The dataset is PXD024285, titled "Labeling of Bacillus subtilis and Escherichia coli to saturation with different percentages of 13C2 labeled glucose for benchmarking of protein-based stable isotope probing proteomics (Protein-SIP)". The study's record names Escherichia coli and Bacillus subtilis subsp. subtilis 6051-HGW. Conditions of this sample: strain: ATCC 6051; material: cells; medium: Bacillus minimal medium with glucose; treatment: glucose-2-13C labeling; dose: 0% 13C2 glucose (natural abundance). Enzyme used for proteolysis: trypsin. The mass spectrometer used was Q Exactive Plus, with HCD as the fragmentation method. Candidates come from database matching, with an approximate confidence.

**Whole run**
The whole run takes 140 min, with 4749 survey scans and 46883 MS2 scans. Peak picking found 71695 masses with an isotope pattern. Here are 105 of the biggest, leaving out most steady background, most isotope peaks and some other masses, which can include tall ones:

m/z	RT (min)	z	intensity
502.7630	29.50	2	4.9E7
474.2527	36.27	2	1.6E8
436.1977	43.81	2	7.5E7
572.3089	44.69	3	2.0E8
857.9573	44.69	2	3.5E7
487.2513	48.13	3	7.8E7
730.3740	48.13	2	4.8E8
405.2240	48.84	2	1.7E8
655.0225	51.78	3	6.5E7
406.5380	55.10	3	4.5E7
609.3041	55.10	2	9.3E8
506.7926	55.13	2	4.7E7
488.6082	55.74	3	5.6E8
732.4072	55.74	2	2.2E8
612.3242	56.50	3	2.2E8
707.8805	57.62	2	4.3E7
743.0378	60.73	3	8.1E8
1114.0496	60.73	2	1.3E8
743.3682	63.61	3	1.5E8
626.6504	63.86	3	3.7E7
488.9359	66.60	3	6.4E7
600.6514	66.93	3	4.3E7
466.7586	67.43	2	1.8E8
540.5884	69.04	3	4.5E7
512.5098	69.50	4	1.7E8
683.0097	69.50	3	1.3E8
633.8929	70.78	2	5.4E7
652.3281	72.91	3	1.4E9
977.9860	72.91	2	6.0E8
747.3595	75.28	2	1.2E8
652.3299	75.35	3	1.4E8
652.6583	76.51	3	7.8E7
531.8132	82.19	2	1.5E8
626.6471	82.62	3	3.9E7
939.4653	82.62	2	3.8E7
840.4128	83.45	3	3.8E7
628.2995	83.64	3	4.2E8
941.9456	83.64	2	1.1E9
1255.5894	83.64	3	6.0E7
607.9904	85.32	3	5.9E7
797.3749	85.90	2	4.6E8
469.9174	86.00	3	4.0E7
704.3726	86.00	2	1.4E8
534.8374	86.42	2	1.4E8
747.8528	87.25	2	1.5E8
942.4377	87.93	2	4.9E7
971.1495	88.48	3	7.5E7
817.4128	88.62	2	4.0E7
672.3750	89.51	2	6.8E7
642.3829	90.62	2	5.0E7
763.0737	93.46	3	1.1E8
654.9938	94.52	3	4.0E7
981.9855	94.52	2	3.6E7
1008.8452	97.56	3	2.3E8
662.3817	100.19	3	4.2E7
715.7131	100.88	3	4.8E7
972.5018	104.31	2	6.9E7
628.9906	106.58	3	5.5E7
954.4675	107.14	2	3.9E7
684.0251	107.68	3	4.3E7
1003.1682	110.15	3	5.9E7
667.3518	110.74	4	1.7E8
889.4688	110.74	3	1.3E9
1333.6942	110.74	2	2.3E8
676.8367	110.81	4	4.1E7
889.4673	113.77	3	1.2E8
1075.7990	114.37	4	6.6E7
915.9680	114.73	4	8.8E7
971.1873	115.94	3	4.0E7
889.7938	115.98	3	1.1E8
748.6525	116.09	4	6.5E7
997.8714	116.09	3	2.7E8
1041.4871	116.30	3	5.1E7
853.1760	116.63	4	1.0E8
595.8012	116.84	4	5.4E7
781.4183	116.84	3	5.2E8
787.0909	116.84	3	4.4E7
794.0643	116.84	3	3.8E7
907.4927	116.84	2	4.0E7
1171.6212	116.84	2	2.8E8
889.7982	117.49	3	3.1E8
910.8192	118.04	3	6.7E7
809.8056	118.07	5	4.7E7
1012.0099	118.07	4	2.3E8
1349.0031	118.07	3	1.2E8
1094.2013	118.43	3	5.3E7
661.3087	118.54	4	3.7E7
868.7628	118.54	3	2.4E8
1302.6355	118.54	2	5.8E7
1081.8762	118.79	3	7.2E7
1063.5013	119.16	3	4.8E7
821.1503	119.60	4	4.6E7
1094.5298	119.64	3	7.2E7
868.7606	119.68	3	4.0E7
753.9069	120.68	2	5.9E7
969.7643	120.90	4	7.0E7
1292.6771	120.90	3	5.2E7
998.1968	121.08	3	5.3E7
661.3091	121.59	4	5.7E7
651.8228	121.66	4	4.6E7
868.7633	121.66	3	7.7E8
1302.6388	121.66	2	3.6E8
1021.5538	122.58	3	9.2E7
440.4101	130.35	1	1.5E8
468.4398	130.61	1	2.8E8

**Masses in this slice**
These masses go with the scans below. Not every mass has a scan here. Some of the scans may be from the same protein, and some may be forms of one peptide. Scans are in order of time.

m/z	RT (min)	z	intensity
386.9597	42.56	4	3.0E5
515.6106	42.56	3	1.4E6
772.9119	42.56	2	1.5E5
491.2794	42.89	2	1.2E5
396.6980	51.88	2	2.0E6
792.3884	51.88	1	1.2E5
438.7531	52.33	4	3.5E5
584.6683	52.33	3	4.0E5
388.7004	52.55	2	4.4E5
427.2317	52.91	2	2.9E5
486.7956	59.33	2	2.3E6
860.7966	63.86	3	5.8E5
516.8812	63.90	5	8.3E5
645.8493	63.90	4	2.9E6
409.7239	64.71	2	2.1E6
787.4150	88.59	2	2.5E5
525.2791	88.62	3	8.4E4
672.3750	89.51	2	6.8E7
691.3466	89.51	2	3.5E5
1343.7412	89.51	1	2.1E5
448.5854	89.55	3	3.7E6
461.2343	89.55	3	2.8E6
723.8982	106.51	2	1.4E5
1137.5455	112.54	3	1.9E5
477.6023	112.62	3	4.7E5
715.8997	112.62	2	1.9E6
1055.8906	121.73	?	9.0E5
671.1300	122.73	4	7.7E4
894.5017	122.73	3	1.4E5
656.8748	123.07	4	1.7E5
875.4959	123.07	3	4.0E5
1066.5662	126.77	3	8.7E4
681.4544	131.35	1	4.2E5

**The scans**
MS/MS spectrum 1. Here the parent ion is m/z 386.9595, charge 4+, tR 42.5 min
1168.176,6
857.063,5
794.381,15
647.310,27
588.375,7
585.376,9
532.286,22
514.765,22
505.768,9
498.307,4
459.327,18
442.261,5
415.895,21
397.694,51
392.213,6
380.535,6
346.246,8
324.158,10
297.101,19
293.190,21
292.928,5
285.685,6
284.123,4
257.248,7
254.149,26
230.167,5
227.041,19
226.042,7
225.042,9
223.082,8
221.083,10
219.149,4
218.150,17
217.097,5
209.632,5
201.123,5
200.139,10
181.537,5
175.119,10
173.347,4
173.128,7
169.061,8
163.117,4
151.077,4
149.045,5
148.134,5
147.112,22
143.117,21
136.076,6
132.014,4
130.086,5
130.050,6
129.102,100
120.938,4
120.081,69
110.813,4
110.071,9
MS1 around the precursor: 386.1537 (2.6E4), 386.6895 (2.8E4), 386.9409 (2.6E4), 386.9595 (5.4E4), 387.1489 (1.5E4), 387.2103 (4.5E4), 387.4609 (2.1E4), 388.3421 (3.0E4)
Fragment matches: y1 (147.112) | y2 (218.150) | y3 (346.246) | y4 (459.327) | y4^2 (230.167) | y5 (588.375) | y10^3 (392.213) | y11^3 (415.895) | y1-18 (129.102) | y1-17 (130.086) | y2-18 (200.139) | y2-17 (201.123) | y5-18^2 (285.685) | y9-18^2 (514.765) | b2-18 (169.061)
Likeliest peptide: EGIAKEEAEELKAK, probability 99%

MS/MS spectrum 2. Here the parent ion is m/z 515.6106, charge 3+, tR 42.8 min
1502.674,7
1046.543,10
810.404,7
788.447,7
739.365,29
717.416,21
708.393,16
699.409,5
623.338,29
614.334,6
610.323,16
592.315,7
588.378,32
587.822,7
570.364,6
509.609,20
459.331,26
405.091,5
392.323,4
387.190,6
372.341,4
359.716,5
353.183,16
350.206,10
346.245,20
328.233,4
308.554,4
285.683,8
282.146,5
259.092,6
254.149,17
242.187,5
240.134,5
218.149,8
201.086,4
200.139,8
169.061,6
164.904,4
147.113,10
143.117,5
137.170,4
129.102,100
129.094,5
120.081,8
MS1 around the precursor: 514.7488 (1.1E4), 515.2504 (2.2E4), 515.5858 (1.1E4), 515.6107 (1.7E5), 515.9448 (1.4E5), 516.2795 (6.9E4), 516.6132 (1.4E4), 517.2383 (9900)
Same neutral mass as scan 1, at another charge and at about the same time. The peaks in common include scan 1's y1, y2, y3, y4 and y5.
Fragment matches: y1 (147.113) | y2 (218.149) | y3 (346.245) | y4 (459.331) | y5 (588.378) | y6 (717.416) | y7 (788.447) | y9 (1046.543) | y10^2 (587.822) | y11^2 (623.338) | y13^2 (708.393) | y1-18 (129.102) | y2-18 (200.139) | y3-18 (328.233) | y5-18 (570.364) | y5-18^2 (285.683) | y6-18 (699.409) | y6-18^2 (350.206) | y11-18^2 (614.334) | b2-18 (169.061) | b3-18 (282.146) | b4-18 (353.183) | b6-18 (610.323) | b7-18 (739.365) | b8-18 (810.404) | prec-18^3 (509.609) | EA internal (201.086) | LK internal (242.187) | EE internal (259.092) | KEE internal (387.190)
Likeliest peptide: EGIAKEEAEELKAK, probability 99%

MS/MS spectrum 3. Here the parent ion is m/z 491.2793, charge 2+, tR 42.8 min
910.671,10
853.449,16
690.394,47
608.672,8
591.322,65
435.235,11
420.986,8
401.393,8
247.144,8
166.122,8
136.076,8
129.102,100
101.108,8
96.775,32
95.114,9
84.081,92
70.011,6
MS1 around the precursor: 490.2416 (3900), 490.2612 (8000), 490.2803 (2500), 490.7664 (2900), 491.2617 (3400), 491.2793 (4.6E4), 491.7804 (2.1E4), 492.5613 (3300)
Fragment matches: y3 (435.235) | y5 (591.322) | y6 (690.394) | y7 (853.449) | a1 (101.108) | Imm-K-17 (84.081) | Imm-Y (136.076)
Likeliest peptide: KYVGVPYR, probability 99%

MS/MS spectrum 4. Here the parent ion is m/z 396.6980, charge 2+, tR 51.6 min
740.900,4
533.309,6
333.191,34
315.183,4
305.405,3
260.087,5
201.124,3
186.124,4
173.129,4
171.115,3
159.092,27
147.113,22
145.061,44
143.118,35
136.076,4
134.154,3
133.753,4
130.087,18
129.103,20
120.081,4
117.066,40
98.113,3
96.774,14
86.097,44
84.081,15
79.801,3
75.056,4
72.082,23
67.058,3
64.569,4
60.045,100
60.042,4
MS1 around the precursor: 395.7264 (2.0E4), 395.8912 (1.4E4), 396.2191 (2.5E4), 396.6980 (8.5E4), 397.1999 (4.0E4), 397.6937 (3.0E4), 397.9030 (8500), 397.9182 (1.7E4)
Fragment matches: y1 (147.113) | y2 (333.191) | y4 (533.309) | b2 (145.061) | b3 (260.087) | y1-18 (129.103) | y1-17 (130.087) | y2-18 (315.183) | a1 (60.045) | a2 (117.066) | SL-28 internal (173.129) | SL internal (201.124) | Imm-K-17 (84.081) | Imm-L/I (86.097) | Imm-W (159.092)
Likeliest peptide: SGDSLWK, probability 95%

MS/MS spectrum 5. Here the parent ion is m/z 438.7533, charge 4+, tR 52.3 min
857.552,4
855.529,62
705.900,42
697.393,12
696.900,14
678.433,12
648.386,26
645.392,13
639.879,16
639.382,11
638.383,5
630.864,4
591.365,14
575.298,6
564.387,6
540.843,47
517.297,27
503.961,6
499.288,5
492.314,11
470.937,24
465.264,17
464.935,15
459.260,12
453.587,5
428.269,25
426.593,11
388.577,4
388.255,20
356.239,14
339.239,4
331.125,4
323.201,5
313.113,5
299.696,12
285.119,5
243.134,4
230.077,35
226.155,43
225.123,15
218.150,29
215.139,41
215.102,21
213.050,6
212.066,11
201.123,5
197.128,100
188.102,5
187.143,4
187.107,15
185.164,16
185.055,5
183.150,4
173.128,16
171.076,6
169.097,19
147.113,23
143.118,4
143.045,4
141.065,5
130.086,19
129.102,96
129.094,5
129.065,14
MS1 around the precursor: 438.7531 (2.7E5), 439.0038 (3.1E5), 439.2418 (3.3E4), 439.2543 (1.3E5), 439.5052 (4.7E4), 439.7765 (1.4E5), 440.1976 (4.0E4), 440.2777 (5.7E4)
Fragment matches: y1 (147.113) | y2 (218.150) | y4 (388.255) | y5 (517.297) | y6 (645.392) | y6^2 (323.201) | y8 (855.529) | y8^2 (428.269) | y9^2 (492.314) | y10^2 (540.843) | y11^2 (591.365) | y12^2 (648.386) | y13^2 (705.900) | y13^3 (470.937) | y14^3 (503.961) | b2 (243.134) | y1-18 (129.102) | y1-17 (130.086) | y2-17 (201.123) | y5-18 (499.288) | y12-18^2 (639.382) | y12-17^2 (639.879) | y13-18^2 (696.900) | y13-17^2 (697.393) | b2-18 (225.123) | a2 (215.139) | VD-28 internal (187.107) | VD internal (215.102) | PK internal (226.155) | DN internal (230.077) | DNT-18 internal (313.113) | DNT internal (331.125) | KPL internal (339.239) | PKPLK internal (564.387) | PLKEGI internal (638.383)
Likeliest peptide: ELVDNTPKPLKEGIAK, probability 99%

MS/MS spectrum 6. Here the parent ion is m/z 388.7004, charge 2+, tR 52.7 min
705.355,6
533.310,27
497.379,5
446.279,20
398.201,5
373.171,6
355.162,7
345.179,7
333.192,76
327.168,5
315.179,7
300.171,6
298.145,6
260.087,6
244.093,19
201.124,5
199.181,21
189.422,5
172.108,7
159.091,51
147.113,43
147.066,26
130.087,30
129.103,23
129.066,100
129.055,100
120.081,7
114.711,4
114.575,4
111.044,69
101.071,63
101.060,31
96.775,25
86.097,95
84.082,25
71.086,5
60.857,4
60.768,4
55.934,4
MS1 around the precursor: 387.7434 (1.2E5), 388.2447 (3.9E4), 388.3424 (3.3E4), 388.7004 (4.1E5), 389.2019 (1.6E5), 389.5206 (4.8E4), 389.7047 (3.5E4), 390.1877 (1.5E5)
Fragment matches: y1 (147.113) | y2 (333.192) | y3 (446.279) | y4 (533.310) | y6 (705.355) | b2 (129.066) | b3 (244.093) | y1-18 (129.103) | y1-17 (130.087) | y2-18 (315.179) | a2 (101.071) | SL internal (201.124) | GDS internal (260.087) | LW internal (300.171) | GDSL internal (373.171) | Imm-K-17 (84.082) | Imm-L/I (86.097) | Imm-W (159.091)
Likeliest peptide: AGDSLWK, probability 99%

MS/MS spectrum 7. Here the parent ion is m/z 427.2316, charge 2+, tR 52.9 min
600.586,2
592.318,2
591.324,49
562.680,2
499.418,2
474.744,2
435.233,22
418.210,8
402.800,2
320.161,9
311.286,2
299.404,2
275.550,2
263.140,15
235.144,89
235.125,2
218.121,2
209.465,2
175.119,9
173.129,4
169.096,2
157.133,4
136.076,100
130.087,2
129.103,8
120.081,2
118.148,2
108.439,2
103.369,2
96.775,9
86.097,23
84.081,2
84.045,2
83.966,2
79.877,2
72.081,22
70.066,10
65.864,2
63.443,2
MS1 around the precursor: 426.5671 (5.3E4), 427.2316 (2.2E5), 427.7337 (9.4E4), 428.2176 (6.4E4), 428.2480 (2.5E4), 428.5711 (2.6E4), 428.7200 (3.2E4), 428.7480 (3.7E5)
Fragment matches: y1 (175.119) | y3 (435.233) | y5 (591.324) | b2 (263.140) | b3 (320.161) | y3-17 (418.210) | a2 (235.144) | Imm-P (70.066) | Imm-V (72.081) | Imm-Y (136.076)
Likeliest peptide: YVGVPYR, probability 85%

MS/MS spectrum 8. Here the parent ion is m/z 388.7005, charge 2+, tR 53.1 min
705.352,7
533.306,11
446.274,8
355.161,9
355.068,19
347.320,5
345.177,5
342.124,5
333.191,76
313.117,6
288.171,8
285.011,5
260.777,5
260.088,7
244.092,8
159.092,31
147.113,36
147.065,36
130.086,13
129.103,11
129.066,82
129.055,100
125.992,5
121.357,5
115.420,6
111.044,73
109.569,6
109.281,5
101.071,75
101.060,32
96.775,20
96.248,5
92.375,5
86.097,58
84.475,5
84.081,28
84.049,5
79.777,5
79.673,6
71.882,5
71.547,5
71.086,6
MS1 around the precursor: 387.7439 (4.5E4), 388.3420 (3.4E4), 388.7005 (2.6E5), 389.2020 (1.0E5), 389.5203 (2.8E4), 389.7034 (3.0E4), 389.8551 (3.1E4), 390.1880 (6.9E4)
The same precursor as scan 6 and at about the same time. The peaks in common include scan 6's b2, b3, y1, y2, y3, y4 and y6.
Fragment matches: y1 (147.113) | y2 (333.191) | y3 (446.274) | y4 (533.306) | y6 (705.352) | b2 (129.066) | b3 (244.092) | y1-18 (129.103) | y1-17 (130.086) | b4-18 (313.117) | a2 (101.071) | GDS internal (260.088) | Imm-K-17 (84.081) | Imm-L/I (86.097) | Imm-W (159.092)
Likeliest peptide: AGDSLWK, probability 99%

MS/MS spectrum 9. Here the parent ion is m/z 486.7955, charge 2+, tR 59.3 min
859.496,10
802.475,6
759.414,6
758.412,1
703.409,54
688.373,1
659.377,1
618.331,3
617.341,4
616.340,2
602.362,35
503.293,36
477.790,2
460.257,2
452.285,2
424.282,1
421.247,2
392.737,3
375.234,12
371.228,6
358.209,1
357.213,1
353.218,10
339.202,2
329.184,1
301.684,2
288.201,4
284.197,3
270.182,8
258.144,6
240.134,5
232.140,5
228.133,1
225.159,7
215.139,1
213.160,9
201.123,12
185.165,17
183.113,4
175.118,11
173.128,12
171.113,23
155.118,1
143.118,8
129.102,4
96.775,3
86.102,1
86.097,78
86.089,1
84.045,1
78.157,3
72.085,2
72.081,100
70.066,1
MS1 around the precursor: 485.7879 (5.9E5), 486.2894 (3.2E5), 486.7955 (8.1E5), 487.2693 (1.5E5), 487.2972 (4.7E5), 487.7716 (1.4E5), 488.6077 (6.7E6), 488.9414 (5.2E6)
Fragment matches: y1 (175.118) | y2 (288.201) | y3 (375.234) | y4 (503.293) | y5 (602.362) | y5^2 (301.684) | y6 (703.409) | y7 (802.475) | y8 (859.496) | b2 (171.113) | b3 (270.182) | b4 (371.228) | y3-17 (358.209) | y7-18^2 (392.737) | y8-18^2 (421.247) | b4-18 (353.218) | b5-18 (452.285) | a2 (143.118) | prec-18^2 (477.790) | VT-28 internal (173.128) | VT-18 internal (183.113) | VT internal (201.123) | VQ internal (228.133) | GVT-18 internal (240.134) | GVT internal (258.144) | TVQ internal (329.184) | GVTV internal (357.213) | Imm-V (72.081) | Imm-Q-17 (84.045) | Imm-L/I (86.097)
Likeliest peptide: LGVTVQSIR, probability 99%

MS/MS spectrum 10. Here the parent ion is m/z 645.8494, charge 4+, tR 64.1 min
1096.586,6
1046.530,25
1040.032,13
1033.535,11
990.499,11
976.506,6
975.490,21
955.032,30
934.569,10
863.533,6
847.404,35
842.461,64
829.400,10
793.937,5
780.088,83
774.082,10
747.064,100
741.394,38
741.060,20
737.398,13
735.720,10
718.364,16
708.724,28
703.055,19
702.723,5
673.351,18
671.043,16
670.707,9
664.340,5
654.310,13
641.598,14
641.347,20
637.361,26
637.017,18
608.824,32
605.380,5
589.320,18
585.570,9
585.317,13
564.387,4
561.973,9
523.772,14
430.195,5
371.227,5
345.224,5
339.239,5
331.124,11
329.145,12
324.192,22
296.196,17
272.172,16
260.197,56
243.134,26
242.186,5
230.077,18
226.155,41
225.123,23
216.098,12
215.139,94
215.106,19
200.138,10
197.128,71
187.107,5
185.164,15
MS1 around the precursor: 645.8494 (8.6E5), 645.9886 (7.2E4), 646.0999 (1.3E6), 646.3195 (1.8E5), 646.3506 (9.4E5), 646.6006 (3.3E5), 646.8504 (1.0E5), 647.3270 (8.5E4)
Compared with scan 5, the neutral mass is about 828.38 Da heavier. Recurring here: that scan's b2. Moved by the same mass, divided by the ion's charge: scan 5's y1 to 975.490 (y8 here), y2 to 1046.530 (y9 here), y6^2 to 737.398 (y13^2 here), y8^2 to 842.461 (y15^2 here), y10^2 to 955.032 (y17^2 here).
Fragment matches: y2 (260.197) | y5 (589.320) | y6 (718.364) | y7 (847.404) | y8 (975.490) | y9 (1046.530) | y9^2 (523.772) | y11^2 (608.824) | y12^2 (673.351) | y13^2 (737.398) | y14^2 (793.937) | y15^2 (842.461) | y15^3 (561.973) | y17^2 (955.032) | y17^3 (637.017) | y18^3 (670.707) | y19^3 (708.724) | y20^3 (747.064) | y21^3 (780.088) | y21^4 (585.317) | b2 (243.134) | b20^2 (1096.586) | y2-18 (242.186) | y3-18 (371.227) | y7-18 (829.400) | y12-18^2 (664.340) | b2-18 (225.123) | b3-18 (324.192) | b6-18 (654.310) | b9-18 (976.506) | a2 (215.139) | prec-18^4 (641.347) | prec-17^4 (641.598) | AK internal (200.138) | NT internal (216.098) | PK internal (226.155) | DN internal (230.077) | VDN internal (329.145) | DNT internal (331.124) | KPL internal (339.239) | VDNT internal (430.195) | PKPLK internal (564.387) | y21^4 M+1 (585.570) | y18^3 M+1 (671.043)
Likeliest peptide: ELVDNTPKPLKEGIAKEEAEELK, probability 99%

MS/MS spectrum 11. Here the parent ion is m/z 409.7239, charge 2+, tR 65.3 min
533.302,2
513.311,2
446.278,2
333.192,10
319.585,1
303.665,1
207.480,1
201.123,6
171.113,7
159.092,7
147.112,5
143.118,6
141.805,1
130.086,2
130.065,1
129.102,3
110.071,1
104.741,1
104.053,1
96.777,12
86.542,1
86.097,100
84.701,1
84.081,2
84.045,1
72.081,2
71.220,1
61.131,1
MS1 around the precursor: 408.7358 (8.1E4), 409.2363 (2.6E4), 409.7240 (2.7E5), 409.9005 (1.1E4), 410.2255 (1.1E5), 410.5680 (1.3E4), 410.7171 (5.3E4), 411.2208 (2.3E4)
Fragment matches: y1 (147.112) | y2 (333.192) | y3 (446.278) | y4 (533.302) | b2 (171.113) | y1-18 (129.102) | y1-17 (130.086) | a2 (143.118) | SL internal (201.123) | Imm-K-17 (84.081) | Imm-L/I (86.097) | Imm-W (159.092)
Likeliest peptide: LGDSLWK, probability 99%

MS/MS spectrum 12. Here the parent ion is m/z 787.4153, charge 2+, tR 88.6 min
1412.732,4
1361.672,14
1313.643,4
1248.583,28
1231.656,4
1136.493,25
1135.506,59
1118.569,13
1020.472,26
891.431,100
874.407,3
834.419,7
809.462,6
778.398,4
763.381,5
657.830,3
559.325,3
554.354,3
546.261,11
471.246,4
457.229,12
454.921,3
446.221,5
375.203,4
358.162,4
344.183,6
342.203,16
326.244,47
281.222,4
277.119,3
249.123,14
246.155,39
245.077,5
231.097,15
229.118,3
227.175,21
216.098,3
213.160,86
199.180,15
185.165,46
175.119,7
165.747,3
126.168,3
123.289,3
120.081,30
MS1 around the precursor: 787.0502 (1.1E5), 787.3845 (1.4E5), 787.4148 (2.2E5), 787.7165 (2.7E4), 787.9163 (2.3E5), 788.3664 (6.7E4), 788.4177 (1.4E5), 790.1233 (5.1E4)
Fragment matches: y1 (175.119) | y2 (246.155) | y5 (546.261) | y8 (891.431) | y8^2 (446.221) | y9 (1020.472) | y10 (1135.506) | y11 (1248.583) | y12 (1361.672) | b2 (213.160) | b3 (326.244) | b5 (554.354) | y8-17 (874.407) | a2 (185.165) | LL-28 internal (199.180) | LL internal (227.175) | LD internal (229.118) | DE internal (245.077) | TF internal (249.123) | LLD internal (342.203) | LDE internal (358.162) | LLDE internal (471.246) | Imm-F (120.081)
Likeliest peptide: VLLLDEPTFGQDAR, probability 99%

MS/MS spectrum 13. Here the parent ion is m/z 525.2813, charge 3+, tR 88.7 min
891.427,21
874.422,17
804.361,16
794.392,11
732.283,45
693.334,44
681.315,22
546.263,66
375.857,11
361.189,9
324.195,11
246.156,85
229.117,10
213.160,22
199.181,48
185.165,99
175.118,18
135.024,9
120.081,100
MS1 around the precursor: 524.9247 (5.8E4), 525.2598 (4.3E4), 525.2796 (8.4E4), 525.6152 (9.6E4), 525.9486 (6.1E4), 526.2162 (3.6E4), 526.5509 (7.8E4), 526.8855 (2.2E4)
Same neutral mass as scan 12, at another charge and at about the same time. Recurring here: that scan's b2, y1, y2, y5 and y8.
Fragment matches: y1 (175.118) | y2 (246.156) | y3 (361.189) | y5 (546.263) | y6 (693.334) | y7 (794.392) | y8 (891.427) | b2 (213.160) | y8-17 (874.422) | a2 (185.165) | LD internal (229.117) | Imm-F (120.081)
Likeliest peptide: VLLLDEPTFGQDAR, probability 99%

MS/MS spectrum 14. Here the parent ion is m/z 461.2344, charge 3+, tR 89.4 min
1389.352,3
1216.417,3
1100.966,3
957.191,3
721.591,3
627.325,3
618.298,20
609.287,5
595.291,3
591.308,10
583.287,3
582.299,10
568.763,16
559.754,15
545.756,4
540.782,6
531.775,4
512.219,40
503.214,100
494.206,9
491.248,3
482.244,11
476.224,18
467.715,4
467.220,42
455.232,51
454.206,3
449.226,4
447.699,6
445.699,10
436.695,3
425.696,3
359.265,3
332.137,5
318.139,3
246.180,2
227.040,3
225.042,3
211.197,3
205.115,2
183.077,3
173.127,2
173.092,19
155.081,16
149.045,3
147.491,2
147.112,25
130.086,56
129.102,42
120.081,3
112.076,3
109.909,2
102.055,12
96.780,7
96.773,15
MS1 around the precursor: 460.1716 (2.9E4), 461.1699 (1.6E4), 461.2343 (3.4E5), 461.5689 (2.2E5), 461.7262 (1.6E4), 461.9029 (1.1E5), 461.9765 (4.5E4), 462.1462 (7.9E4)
Fragment matches: y1 (147.112) | y2 (246.180) | y3 (359.265) | y8^2 (491.248) | y9^2 (540.782) | y10^2 (591.308) | y1-18 (129.102) | y1-17 (130.086) | y8-18^2 (482.244) | y9-18^2 (531.775) | y10-18^2 (582.299) | b2-18 (183.077) | a1 (102.055) | a2 (173.092) | prec-18^3 (455.232)
Likeliest peptide: EATVLELNDLVK, carrying a calcium ion in place of two protons (+37.947 Da) at an undetermined site, probability 90%

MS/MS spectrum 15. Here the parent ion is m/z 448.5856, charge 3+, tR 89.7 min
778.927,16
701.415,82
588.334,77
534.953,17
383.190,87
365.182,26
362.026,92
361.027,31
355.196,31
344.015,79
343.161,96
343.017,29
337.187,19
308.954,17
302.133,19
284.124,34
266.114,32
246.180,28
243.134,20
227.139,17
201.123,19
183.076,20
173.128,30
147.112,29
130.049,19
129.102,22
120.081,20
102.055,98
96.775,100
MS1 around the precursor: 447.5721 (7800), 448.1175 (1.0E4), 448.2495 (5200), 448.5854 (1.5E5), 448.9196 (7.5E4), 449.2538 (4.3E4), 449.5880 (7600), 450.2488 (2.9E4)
Fragment matches: y1 (147.112) | y2 (246.180) | y5 (588.334) | y6 (701.415) | b3 (302.133) | y1-18 (129.102) | b2-18 (183.076) | b3-18 (284.124) | b4-18 (383.190) | a1 (102.055) | LND internal (343.161)
Likeliest peptide: EATVLELNDLVK, probability 90%

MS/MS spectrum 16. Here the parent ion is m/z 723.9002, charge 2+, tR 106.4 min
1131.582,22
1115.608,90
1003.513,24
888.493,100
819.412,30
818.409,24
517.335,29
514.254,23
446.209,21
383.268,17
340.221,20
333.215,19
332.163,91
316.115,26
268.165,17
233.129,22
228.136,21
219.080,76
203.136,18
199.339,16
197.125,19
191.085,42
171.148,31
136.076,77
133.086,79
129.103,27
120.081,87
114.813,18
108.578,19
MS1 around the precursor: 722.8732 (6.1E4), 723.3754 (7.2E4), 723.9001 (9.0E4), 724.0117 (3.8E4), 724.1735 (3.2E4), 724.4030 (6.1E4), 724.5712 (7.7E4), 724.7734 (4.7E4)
Fragment matches: y3 (333.215) | y5 (517.335) | y8 (888.493) | b2 (219.080) | b3 (332.163) | b4 (446.209) | y1-18 (129.103) | b3-64 (268.165) | a2 (191.085)
Likeliest peptide: M(ox)ALNIEEIIASVK, probability 99%

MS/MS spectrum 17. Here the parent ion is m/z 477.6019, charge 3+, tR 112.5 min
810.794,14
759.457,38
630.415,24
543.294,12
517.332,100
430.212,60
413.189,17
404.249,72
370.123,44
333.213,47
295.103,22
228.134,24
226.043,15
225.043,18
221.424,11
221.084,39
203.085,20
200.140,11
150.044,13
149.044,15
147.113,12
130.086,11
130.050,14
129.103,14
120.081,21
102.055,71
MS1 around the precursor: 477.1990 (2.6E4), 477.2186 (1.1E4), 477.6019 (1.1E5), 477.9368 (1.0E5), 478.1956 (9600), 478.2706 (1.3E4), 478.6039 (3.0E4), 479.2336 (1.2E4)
Compared with scan 16, the neutral mass is about 16.00 Da lighter. Shared peaks include that scan's y3 and y5. Moved by the same mass: scan 16's b2 to 203.085, b4 to 430.212.
Fragment matches: y1 (147.113) | y3 (333.213) | y4 (404.249) | y5 (517.332) | y6 (630.415) | y7 (759.457) | b2 (203.085) | b4 (430.212) | b5 (543.294) | y1-18 (129.103) | y1-17 (130.086) | LN-28 internal (200.140) | LN internal (228.134) | Imm-E (102.055)
Likeliest peptide: MALNIEEIIASVK, probability 99%

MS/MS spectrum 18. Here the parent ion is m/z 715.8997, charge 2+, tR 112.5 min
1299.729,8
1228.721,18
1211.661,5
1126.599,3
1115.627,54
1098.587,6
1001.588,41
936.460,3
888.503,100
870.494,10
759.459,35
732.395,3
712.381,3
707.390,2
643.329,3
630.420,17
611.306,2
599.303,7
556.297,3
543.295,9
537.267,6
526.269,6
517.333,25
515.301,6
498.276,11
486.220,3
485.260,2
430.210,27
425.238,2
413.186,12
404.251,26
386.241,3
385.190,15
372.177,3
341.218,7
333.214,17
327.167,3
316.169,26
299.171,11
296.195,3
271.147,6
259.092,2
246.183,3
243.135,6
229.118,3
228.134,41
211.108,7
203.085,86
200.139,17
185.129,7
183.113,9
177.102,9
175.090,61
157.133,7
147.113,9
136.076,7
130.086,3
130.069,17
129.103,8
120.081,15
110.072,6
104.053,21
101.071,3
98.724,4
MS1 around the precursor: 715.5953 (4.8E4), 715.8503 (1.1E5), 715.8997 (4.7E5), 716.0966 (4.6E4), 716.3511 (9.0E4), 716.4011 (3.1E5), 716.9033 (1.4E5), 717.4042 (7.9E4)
The same neutral mass as scan 17, at another charge and at about the same time. Shared peaks include scan 17's b4, b5, y1, y3, y4, y5, y6 and y7.
Fragment matches: y1 (147.113) | y2 (246.183) | y3 (333.214) | y4 (404.251) | y5 (517.333) | y6 (630.420) | y7 (759.459) | y8 (888.503) | y9 (1001.588) | y10 (1115.627) | y11 (1228.721) | b2 (203.085) | b3 (316.169) | b4 (430.210) | b5 (543.295) | b10 (1098.587) | y1-18 (129.103) | y1-17 (130.086) | y4-18 (386.241) | y8-18 (870.494) | b4-17 (413.186) | b5-17 (526.269) | a2 (175.090) | a5 (515.301) | prec-17^2 (707.390) | AL-28 internal (157.133) | AL internal (185.129) | LN-28 internal (200.139) | LN internal (228.134) | IE internal (243.135) | EE internal (259.092) | ALN internal (299.171) | LNI internal (341.218) | IEE internal (372.177) | IEEI internal (485.260) | NIEE internal (486.220) | Imm-M (104.053)
Likeliest peptide: MALNIEEIIASVK, probability 99%

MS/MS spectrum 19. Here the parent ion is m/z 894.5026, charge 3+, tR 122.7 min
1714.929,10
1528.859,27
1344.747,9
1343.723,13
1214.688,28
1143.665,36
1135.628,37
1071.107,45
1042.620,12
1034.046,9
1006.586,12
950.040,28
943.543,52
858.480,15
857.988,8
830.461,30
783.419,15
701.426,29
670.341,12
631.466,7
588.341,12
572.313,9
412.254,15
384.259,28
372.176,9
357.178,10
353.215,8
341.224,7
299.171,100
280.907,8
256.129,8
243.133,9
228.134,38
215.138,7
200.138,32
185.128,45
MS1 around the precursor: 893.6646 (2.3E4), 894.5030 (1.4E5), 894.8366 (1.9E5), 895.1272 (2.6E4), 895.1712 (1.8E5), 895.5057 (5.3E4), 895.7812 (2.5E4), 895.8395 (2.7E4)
Fragment matches: y5 (588.341) | y6 (701.426) | y7 (830.461) | y8 (943.543) | y9 (1042.620) | y10 (1143.665) | y11 (1214.688) | y12 (1343.723) | y13 (1528.859) | y15 (1714.929) | y15^2 (857.988) | y17^2 (950.040) | y18^2 (1006.586) | y19^2 (1071.107) | y20^2 (1135.628) | b2 (185.128) | b3 (299.171) | b4 (412.254) | b6 (670.341) | b7 (783.419) | a4 (384.259) | LN-28 internal (200.138) | IE-28 internal (215.138) | LN internal (228.134) | IE internal (243.133) | NIE internal (357.178) | IEE internal (372.176)
Likeliest peptide: ALNIEEIIASVK(cam)EATVLELNDLVK, probability 90%

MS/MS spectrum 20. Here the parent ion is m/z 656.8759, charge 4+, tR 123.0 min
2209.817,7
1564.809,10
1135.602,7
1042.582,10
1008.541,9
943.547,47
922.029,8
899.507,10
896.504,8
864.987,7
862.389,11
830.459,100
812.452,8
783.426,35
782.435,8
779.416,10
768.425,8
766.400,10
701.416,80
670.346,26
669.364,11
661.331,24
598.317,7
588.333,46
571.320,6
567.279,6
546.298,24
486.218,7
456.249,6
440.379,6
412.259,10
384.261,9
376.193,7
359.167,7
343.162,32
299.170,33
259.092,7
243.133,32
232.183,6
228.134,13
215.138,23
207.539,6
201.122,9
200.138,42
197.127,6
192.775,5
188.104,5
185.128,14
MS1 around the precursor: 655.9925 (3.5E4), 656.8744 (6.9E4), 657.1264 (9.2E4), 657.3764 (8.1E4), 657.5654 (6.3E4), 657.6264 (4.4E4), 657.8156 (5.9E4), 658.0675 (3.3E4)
Compared with scan 19, the neutral mass is about 57.01 Da lighter. Shared peaks include that scan's b2, b3, b4, b7, y5, y6, y7 and y8.
Fragment matches: y5 (588.333) | y6 (701.416) | y7 (830.459) | y8 (943.547) | y16^2 (864.987) | b2 (185.128) | b3 (299.170) | b4 (412.259) | b7 (783.426) | b8 (896.504) | y7-18 (812.452) | b7-17 (766.400) | a4 (384.261) | LN-28 internal (200.138) | TV internal (201.122) | IE-28 internal (215.138) | LN internal (228.134) | IE internal (243.133) | EE internal (259.092) | LND internal (343.162) | NIEE internal (486.218)
Likeliest peptide: ALNIEEIIASVKEATVLELNDLVK, probability 90%

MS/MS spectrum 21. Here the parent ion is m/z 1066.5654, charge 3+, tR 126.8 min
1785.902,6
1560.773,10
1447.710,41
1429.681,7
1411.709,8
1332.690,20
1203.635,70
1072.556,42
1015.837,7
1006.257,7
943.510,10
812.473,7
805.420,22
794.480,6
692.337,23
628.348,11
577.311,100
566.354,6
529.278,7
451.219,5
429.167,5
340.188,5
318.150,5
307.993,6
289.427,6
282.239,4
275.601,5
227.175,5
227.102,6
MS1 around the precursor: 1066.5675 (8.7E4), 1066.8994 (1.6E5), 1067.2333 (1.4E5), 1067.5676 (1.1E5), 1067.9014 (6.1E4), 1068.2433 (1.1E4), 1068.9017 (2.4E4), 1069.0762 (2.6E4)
Fragment matches: y5 (577.311) | y6 (692.337) | y7 (805.420) | y11 (1203.635) | y12 (1332.690) | y13 (1447.710) | y14 (1560.773) | b6 (628.348) | b8 (812.473) | b9 (943.510) | b10 (1072.556) | y13-18 (1429.681) | EP internal (227.102) | IL internal (227.175) | PEL internal (340.188) | PELII internal (566.354)
Likeliest peptide: VALAC(cam)ILAMEPELIILDEPTSLLDPFSAR, probability 90%

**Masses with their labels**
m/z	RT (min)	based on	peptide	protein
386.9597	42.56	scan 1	EGIAKEEAEELKAK	rplL
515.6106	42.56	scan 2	EGIAKEEAEELKAK	rplL
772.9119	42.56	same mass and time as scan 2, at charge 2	EGIAKEEAEELKAK	rplL
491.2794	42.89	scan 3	KYVGVPYR	cwlS
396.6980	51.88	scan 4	SGDSLWK	cwlS (or a close relative)
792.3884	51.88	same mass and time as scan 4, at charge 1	SGDSLWK	cwlS (or a close relative)
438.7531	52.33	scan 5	ELVDNTPKPLKEGIAK	rplL
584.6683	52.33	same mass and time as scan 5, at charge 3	ELVDNTPKPLKEGIAK	rplL
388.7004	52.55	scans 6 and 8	AGDSLWK	cwlS
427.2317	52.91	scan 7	YVGVPYR	cwlS
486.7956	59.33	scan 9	LGVTVQSIR	cwlS
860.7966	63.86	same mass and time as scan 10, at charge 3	ELVDNTPKPLKEGIAKEEAEELK	rplL
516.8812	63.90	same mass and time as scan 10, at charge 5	ELVDNTPKPLKEGIAKEEAEELK	rplL
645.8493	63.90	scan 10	ELVDNTPKPLKEGIAKEEAEELK	rplL
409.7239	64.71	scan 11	LGDSLWK	cwlS (or a close relative)
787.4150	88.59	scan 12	VLLLDEPTFGQDAR	ykoD
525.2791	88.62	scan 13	VLLLDEPTFGQDAR	ykoD
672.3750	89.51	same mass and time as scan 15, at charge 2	EATVLELNDLVK	rplL
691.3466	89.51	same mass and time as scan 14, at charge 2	EATVLELNDLVK, carrying a calcium ion in place of two protons (+37.947 Da) at an undetermined site	rplL
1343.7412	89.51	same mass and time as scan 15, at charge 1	EATVLELNDLVK	rplL
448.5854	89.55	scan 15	EATVLELNDLVK	rplL
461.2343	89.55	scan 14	EATVLELNDLVK + a calcium ion in place of two protons (+37.947 Da) (site open)	rplL
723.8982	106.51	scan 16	M(ox)ALNIEEIIASVK	rplL
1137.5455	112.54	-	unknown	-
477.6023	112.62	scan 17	MALNIEEIIASVK	rplL
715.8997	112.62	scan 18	MALNIEEIIASVK	rplL
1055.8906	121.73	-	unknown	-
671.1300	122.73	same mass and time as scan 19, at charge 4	ALNIEEIIASVK(cam)EATVLELNDLVK	rplL
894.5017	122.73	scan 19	ALNIEEIIASVK(cam)EATVLELNDLVK	rplL
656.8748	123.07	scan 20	ALNIEEIIASVKEATVLELNDLVK	rplL
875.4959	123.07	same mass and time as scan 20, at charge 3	ALNIEEIIASVKEATVLELNDLVK	rplL
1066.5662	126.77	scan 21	VALAC(cam)ILAMEPELIILDEPTSLLDPFSAR	ykoD
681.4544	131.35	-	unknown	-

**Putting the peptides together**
- Scans 1, 2, 5, 10, 14, 15, 16, 17, 18, 19 and 20: 6 peptides of Large ribosomal subunit protein bL12 (rplL, P02394). These scans cover residues 1-25 and 88-112 of its 123 residues.
- Scans 3, 4, 6, 7, 8, 9 and 11: 6 peptides of D-gamma-glutamyl-meso-diaminopimelic acid endopeptidase CwlS (cwlS, O31852). These scans cover residues 33-39, 163-169, 231-237, 242-250 and 308-315 of its 414 residues. 2 of the peptides could also come from a close relative.
- Scans 12, 13 and 21: 2 peptides of Putative HMP/thiamine import ATP-binding protein YkoD (ykoD, O34362). These scans cover residues 157-185 and 444-457 of its 547 residues.